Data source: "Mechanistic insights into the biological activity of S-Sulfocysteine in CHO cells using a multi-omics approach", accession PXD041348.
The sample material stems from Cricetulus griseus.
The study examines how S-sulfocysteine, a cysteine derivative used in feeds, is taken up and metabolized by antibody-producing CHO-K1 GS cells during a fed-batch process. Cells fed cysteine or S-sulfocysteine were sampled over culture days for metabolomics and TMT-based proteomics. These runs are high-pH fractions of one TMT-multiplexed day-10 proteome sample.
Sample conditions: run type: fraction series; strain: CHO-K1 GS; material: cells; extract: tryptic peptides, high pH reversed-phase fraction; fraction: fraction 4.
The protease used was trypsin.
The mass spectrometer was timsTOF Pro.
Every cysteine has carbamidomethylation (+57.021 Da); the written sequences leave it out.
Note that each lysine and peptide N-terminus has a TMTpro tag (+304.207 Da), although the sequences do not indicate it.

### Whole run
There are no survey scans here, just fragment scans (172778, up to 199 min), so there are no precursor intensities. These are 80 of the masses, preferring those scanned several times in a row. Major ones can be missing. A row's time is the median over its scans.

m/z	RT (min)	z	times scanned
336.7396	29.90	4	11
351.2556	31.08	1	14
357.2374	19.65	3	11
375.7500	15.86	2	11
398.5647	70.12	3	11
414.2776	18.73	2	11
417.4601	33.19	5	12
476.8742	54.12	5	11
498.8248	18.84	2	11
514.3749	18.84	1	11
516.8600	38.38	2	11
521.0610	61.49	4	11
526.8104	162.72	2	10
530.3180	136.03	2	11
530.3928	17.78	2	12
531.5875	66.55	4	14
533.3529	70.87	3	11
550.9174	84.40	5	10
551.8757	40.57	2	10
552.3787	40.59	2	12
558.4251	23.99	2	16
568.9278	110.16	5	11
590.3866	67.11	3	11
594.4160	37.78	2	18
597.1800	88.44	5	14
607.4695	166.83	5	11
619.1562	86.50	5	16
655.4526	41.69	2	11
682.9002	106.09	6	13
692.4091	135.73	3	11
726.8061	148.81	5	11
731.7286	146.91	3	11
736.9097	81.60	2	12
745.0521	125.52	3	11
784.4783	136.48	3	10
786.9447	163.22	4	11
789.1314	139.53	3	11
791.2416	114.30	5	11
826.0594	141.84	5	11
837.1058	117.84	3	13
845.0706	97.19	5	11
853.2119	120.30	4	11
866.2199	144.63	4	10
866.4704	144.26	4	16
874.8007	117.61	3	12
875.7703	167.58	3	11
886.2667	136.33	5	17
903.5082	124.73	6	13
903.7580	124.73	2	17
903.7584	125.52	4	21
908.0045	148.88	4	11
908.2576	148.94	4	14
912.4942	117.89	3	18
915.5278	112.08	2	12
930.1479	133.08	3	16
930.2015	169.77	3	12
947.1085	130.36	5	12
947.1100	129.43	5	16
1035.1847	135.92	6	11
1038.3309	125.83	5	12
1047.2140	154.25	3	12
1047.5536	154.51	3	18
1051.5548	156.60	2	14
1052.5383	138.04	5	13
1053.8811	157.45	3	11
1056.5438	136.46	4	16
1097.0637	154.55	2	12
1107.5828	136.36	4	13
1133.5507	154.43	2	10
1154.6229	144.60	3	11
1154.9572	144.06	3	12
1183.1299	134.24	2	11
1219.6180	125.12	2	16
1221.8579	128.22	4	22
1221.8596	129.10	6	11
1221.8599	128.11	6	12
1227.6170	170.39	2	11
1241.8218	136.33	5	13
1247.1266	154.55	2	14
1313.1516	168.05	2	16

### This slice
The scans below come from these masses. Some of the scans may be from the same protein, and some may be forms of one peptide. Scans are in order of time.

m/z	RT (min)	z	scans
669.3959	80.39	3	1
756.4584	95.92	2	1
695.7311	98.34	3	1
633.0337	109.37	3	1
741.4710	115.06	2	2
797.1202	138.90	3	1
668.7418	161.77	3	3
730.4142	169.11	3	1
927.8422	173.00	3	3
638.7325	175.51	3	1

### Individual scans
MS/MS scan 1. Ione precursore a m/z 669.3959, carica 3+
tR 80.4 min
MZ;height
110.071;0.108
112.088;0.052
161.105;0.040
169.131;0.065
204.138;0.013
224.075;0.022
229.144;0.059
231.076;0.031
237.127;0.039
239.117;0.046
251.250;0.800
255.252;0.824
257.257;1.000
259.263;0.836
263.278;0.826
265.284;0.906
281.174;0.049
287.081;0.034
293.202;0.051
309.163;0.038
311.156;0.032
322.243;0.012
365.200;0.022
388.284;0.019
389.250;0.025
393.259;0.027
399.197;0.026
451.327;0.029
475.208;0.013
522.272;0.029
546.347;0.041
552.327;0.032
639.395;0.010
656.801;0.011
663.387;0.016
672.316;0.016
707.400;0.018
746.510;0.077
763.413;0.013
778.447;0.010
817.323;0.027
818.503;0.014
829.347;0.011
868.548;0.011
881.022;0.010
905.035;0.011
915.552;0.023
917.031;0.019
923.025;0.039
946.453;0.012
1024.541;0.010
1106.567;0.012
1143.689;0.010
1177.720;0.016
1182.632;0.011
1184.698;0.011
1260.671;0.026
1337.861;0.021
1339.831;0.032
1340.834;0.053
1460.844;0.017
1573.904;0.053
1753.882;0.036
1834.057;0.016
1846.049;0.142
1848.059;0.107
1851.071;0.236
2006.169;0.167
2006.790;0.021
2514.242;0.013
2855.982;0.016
Matched peaks: y4 at 746.510; y11 at 1573.904; imm(R-NH3) at 112.088; b2 at 546.347; y1 at 451.327; b8 at 1260.671; y10 at 1460.844; precursor-H2O³⁺ at 663.387; b4 at 763.413; b11²⁺ at 778.447
First choice: QLCGNNIRPVVK, probable, 90%
From: Myoferlin (Myof, A0A9J7JD84)

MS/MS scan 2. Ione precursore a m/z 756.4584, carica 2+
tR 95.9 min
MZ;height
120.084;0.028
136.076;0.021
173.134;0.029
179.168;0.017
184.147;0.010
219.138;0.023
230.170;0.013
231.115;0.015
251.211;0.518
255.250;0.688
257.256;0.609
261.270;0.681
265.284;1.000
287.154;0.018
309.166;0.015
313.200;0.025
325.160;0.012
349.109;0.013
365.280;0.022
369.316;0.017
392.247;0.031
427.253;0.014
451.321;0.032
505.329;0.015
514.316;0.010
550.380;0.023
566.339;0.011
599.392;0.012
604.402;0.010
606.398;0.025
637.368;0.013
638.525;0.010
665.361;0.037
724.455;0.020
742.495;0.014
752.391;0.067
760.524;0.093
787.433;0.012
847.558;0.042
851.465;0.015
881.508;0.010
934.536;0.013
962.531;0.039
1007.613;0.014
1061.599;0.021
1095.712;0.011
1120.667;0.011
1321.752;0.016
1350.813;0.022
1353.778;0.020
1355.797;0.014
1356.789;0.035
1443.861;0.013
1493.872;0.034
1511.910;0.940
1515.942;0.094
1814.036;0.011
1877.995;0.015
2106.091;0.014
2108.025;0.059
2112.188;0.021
Matched peaks: precursor at 1511.910; y4 at 760.524; b4 at 752.391; y5 at 847.558; b6 at 962.531; b3 at 665.361; y1 at 451.321; b1 at 392.247; b7 at 1061.599; b2 at 505.329; a3 at 637.368; a6 at 934.536; y7 at 1120.667
First choice: SICSPLVK, probable, 90%
From: Myoferlin (Myof, A0A9J7JD84)

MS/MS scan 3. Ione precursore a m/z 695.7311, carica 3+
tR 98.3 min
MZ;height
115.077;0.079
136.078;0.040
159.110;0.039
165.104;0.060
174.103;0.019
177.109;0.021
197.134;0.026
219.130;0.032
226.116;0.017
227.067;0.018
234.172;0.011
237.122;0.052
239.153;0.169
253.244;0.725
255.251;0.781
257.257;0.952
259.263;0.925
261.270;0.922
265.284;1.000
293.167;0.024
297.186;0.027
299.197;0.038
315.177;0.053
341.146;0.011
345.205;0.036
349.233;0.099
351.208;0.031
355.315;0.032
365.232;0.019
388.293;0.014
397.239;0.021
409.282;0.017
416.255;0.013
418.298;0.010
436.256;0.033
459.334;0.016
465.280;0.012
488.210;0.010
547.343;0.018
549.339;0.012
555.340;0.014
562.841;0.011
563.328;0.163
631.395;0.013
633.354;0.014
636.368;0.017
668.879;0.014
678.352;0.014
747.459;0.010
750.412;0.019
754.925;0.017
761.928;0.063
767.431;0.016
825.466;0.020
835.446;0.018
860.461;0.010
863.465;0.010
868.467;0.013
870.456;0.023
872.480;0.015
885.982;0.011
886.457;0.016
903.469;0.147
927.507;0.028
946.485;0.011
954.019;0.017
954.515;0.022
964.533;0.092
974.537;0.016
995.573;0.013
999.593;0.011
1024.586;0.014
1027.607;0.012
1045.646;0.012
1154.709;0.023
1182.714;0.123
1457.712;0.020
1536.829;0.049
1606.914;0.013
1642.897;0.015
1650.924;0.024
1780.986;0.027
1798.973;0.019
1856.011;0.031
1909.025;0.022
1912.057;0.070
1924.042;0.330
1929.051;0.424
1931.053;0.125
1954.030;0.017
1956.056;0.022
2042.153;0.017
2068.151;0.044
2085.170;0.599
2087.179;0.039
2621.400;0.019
Matched peaks: precursor at 2085.170; y4 at 563.328; y7 at 903.469; b5 at 1182.714; b8²⁺ at 761.928; y10 at 1536.829; b1 at 436.256; y11²⁺ at 825.466; b4 at 750.412; b3 at 636.368; y5 at 678.352; y3 at 416.255; b2 at 549.339
First choice: MLSNKPQDFQIR, probable, 90%
From: Myoferlin (Myof, A0A9J7JD84)

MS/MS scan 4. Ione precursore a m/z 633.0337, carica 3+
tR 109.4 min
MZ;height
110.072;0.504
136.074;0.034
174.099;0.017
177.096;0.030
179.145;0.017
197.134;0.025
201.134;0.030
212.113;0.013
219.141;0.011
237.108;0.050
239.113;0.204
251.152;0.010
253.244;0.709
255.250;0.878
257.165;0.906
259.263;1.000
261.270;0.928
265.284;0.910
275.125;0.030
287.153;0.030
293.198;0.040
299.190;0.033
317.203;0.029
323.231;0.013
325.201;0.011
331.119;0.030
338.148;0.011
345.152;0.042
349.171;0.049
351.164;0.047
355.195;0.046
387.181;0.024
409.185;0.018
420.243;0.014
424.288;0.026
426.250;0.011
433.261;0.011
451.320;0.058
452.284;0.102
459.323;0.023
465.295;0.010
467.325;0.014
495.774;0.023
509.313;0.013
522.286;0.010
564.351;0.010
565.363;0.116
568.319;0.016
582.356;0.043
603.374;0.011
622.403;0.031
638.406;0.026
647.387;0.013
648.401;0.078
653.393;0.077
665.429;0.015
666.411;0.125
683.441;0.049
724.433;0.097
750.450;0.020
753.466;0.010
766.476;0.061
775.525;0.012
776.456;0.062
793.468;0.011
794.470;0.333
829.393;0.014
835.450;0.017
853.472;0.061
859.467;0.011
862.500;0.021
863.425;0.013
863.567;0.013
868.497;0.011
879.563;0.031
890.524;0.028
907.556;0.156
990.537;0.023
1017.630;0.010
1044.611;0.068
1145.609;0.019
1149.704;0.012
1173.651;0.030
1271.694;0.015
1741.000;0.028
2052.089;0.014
Matched peaks: imm(H) at 110.072; b4 at 794.470; b5 at 907.556; b3 at 666.411; b2 at 565.363; b1 at 452.284; y4 at 724.433; b3-H2O at 648.401; y3 at 653.393; b6 at 1044.611; b4-H2O at 776.456; y5 at 853.472; a4 at 766.476; y1 at 451.320; y2 at 582.356; a5 at 879.563; b7 at 1173.651; b5-NH3 at 890.524; a1 at 424.288; y6 at 990.537; y6²⁺ at 495.774; y5-H2O at 835.450; y2-H2O at 564.351
First choice: FLTQIHEAAMK, confident, 99%
From: Myoferlin (Myof, A0A9J7JD84)

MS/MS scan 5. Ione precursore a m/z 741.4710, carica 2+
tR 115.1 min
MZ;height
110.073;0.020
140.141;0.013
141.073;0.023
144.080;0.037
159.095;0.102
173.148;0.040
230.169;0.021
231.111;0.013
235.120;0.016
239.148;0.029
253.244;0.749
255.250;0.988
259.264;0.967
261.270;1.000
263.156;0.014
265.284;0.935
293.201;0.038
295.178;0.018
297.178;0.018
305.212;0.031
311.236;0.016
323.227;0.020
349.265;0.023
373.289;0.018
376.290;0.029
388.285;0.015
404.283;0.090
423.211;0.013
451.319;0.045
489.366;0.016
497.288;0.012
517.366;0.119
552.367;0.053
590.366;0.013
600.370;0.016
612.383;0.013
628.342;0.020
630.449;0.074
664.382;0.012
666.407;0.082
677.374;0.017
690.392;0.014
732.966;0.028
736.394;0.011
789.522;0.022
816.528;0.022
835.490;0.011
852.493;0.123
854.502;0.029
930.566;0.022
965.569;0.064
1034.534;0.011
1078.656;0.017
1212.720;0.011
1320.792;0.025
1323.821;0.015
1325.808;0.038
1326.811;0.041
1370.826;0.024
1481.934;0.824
Matched peaks: precursor at 1481.934; y4 at 852.493; b2 at 517.366; b1 at 404.283; y3 at 666.407; b3 at 630.449; y5 at 965.569; y2 at 552.367; y1 at 451.319; intact tag at 305.212; a1 at 376.290; b4 at 816.528; b5 at 930.566; y6 at 1078.656; a2 at 489.366
First choice: VIIWNTK, probable, 90%
From: Myoferlin (Myof, A0A9J7JD84)

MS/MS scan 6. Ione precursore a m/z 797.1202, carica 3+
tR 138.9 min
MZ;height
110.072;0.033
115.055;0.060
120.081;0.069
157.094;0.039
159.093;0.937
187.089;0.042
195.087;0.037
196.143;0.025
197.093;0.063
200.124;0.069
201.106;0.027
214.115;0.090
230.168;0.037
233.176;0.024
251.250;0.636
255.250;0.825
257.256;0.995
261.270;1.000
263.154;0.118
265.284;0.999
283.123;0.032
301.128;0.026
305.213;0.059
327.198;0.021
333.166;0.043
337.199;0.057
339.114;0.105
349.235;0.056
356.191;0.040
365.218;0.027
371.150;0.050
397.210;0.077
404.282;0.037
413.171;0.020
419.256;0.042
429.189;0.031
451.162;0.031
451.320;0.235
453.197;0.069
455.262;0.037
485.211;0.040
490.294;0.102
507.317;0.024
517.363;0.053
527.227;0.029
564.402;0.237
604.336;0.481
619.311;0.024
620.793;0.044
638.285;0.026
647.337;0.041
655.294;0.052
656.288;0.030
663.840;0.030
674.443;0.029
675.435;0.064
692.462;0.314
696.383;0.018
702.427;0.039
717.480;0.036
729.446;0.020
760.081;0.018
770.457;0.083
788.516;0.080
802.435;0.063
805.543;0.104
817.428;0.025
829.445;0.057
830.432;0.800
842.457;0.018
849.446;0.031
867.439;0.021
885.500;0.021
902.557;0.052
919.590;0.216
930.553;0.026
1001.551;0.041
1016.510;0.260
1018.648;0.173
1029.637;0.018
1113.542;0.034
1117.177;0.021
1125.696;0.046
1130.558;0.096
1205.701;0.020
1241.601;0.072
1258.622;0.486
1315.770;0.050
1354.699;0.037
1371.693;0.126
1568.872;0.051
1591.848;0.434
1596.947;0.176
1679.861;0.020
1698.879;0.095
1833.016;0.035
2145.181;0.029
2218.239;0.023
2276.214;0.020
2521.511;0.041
Matched peaks: imm(W) at 159.093; b5 at 830.432; b8 at 1258.622; b3 at 604.336; y3 at 692.462; b6 at 1016.510; y2 at 564.402; y1 at 451.320; y5 at 919.590; y6 at 1018.648; b9 at 1371.693; y4 at 805.543; b2 at 490.294; b7 at 1130.558; y4-NH3 at 788.516; y3-NH3 at 675.435; a5 at 802.435; intact tag at 305.213; y5-NH3 at 902.557; b1 at 419.256; int. NQI at 356.191; int. NQIV at 455.262; int. WNQ at 429.189; int. NPEW at 527.227; b12-H2O at 1679.861
First choice: NANPEWNQIVNLQIK, confident, 99%
From: Myoferlin (Myof, A0A9J7JD84)

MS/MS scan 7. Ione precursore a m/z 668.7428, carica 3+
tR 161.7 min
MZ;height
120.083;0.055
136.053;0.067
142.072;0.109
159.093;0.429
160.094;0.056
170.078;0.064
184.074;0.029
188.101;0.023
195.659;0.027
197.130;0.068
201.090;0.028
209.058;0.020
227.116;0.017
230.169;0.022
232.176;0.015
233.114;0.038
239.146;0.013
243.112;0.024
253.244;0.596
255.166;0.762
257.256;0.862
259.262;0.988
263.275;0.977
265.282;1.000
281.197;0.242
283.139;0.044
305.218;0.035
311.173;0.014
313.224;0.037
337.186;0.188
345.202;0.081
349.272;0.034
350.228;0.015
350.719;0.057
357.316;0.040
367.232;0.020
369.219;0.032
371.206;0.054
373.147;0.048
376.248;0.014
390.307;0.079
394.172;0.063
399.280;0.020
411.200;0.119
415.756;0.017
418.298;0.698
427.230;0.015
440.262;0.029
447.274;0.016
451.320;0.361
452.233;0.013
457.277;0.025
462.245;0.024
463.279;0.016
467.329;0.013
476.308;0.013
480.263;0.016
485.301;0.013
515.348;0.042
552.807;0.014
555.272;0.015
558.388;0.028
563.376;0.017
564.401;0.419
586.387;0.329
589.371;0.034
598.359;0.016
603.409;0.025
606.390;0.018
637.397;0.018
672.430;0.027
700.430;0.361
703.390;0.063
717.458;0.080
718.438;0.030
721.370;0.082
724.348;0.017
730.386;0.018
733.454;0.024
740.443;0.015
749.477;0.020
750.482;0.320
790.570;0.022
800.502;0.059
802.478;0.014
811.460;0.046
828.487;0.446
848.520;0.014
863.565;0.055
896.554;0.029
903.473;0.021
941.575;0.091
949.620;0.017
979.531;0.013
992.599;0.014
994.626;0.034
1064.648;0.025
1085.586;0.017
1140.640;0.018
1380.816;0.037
Matched peaks: b1 at 418.298; b5 at 828.487; imm(W) at 159.093; y2 at 564.401; y1 at 451.320; b4 at 700.430; b3 at 586.387; y3 at 750.482; int. PANQ at 411.200; b6 at 941.575; a1 at 390.307; y4 at 863.565; b5-NH3 at 811.460; int. PAN at 283.139; b2 at 515.348; a3 at 558.388; a4 at 672.430; y3-NH3 at 733.454; y3-NH3²⁺ at 367.232; int. ANQL at 427.230; y5 at 992.599
First choice: IPANQLAELWLK, confident, 99%
From: Myoferlin (Myof, A0A9J7JD84)

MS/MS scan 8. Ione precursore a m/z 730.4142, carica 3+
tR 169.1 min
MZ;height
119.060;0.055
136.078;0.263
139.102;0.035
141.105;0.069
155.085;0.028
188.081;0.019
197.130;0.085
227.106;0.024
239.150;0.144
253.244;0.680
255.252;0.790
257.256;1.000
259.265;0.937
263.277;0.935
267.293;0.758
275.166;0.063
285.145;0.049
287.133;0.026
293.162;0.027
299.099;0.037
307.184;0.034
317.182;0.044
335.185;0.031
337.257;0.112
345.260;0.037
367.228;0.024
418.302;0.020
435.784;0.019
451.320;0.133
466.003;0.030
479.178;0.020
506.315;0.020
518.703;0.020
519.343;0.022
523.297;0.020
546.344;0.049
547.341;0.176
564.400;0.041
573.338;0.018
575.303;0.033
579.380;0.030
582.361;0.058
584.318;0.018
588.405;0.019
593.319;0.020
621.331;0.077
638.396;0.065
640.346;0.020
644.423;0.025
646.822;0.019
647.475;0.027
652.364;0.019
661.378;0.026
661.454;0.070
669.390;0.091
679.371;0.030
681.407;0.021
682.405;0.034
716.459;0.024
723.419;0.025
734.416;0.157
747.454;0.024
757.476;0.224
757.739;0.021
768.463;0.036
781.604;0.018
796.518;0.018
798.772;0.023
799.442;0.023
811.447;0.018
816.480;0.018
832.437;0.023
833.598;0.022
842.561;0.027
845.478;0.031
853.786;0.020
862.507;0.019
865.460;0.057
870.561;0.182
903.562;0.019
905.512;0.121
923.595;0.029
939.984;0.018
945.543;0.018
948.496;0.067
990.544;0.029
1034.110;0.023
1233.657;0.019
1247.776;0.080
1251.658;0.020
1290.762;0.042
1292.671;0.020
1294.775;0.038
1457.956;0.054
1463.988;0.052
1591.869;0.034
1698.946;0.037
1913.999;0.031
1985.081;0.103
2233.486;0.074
Matched peaks: imm(Y) at 136.078; b4 at 757.476; b5 at 870.561; b2 at 547.341; y1 at 451.320; y3 at 669.390; y2 at 582.361; a5 at 842.561; a2 at 519.343; b1 at 418.302; y3-NH3 at 652.364
First choice: LEPLLMQLDYSMK, probable, 90%
From: Reticulophagy regulator 2 isoform X3 (Retreg2, A0A9J7FBZ1)

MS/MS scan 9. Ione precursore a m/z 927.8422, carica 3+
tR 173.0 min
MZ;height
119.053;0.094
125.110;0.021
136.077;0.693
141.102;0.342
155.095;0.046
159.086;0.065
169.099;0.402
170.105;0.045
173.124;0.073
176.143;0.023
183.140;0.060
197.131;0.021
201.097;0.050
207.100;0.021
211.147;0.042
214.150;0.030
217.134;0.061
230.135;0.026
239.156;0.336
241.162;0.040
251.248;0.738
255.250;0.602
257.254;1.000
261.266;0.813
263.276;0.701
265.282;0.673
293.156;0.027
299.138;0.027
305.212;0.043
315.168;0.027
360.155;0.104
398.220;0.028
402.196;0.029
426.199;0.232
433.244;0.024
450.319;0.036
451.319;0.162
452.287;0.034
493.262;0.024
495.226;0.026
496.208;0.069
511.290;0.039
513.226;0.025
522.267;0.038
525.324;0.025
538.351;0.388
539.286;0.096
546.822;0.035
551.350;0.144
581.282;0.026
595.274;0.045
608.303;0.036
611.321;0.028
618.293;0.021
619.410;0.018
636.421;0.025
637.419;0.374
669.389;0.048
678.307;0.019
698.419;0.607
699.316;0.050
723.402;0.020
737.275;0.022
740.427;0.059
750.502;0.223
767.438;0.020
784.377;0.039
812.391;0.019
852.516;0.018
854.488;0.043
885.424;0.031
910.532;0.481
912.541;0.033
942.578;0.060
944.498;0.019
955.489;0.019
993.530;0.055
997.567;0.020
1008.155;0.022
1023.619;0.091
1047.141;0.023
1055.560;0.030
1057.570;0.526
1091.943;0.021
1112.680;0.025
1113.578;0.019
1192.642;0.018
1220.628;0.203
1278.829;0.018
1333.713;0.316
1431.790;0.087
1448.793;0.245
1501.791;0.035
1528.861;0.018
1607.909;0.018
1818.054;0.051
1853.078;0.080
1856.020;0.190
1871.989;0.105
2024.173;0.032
Matched peaks: imm(Y) at 136.077; b3 at 698.419; b6 at 1057.570; y5 at 910.532; y2 at 538.351; y3 at 637.419; b8 at 1333.713; int. PAEQ at 426.199; y4 at 750.502; b7 at 1220.628; y1 at 451.319; b2 at 551.350; b13 at 1871.989; int. PFD at 360.155; y6 at 1023.619; y10-NH3 at 1431.790; int. PAEQLC at 699.316; intact tag at 305.212; b10 at 1501.791; b1 at 452.287; y3-H2O at 619.410
First choice: FVFPFDYLPAEQLCIVSK, confident, 99%
From: Myoferlin (Myof, A0A9J7JD84)

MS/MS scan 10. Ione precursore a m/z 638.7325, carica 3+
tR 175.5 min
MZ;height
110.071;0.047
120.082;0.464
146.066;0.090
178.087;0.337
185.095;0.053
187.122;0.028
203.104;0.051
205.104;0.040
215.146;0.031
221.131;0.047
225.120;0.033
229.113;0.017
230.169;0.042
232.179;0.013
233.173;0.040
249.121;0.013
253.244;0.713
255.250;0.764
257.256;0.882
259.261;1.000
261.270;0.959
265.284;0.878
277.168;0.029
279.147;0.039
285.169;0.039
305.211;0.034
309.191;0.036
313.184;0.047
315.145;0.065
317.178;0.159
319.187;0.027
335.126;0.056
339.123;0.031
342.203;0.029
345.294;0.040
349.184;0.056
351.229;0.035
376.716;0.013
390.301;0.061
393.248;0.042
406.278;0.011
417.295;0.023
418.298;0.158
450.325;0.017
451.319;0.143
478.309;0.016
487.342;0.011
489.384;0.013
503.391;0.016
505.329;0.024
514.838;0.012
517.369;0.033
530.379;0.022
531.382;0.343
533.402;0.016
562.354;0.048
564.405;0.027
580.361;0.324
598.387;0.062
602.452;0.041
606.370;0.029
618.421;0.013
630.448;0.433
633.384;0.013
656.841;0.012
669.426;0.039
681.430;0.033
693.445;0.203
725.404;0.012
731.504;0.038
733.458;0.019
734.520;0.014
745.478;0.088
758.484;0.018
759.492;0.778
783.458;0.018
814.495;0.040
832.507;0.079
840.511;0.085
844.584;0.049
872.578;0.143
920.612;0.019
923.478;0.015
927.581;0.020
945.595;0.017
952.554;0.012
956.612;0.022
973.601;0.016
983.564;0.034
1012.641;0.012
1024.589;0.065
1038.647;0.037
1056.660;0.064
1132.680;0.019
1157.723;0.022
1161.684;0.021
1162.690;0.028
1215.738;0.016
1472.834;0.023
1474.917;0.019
Matched peaks: b4 at 759.492; imm(F) at 120.082; b3 at 630.448; b2 at 531.382; y2 at 580.361; y3 at 693.445; b1 at 418.298; b5 at 872.578; y1 at 451.319; y4 at 840.511; y6-H2O at 1024.589; b7-H2O at 1056.660; a1 at 390.301; a5 at 844.584; y2-H2O at 562.354; a3 at 602.452; intact tag at 305.211; int. LVE at 342.203; a2 at 503.391
First choice: ILVELTTFLEK, confident, 99%
From: Myoferlin (Myof, A0A9J7JD84)

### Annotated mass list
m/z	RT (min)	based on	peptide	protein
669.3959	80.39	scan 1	QLCGNNIRPVVK	Myof
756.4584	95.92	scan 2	SICSPLVK	Myof
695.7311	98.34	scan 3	MLSNKPQDFQIR	Myof
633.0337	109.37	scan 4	FLTQIHEAAMK	Myof
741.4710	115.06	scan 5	VIIWNTK	Myof
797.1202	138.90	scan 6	NANPEWNQIVNLQIK	Myof
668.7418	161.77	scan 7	IPANQLAELWLK	Myof
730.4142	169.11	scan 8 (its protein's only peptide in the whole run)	LEPLLMQLDYSMK	Retreg2 (rests on one peptide)
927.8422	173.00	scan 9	FVFPFDYLPAEQLCIVSK	Myof
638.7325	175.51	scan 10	ILVELTTFLEK	Myof

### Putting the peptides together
- Scans 1, 2, 3, 4, 5, 6, 7, 9 and 10: 9 peptides of Myoferlin (Myof, A0A9J7JD84). These scans cover residues 191-202, 210-221, 416-430, 537-547, 682-693, 729-739, 1230-1237, 1811-1817 and 1867-1884 of its 2080 residues.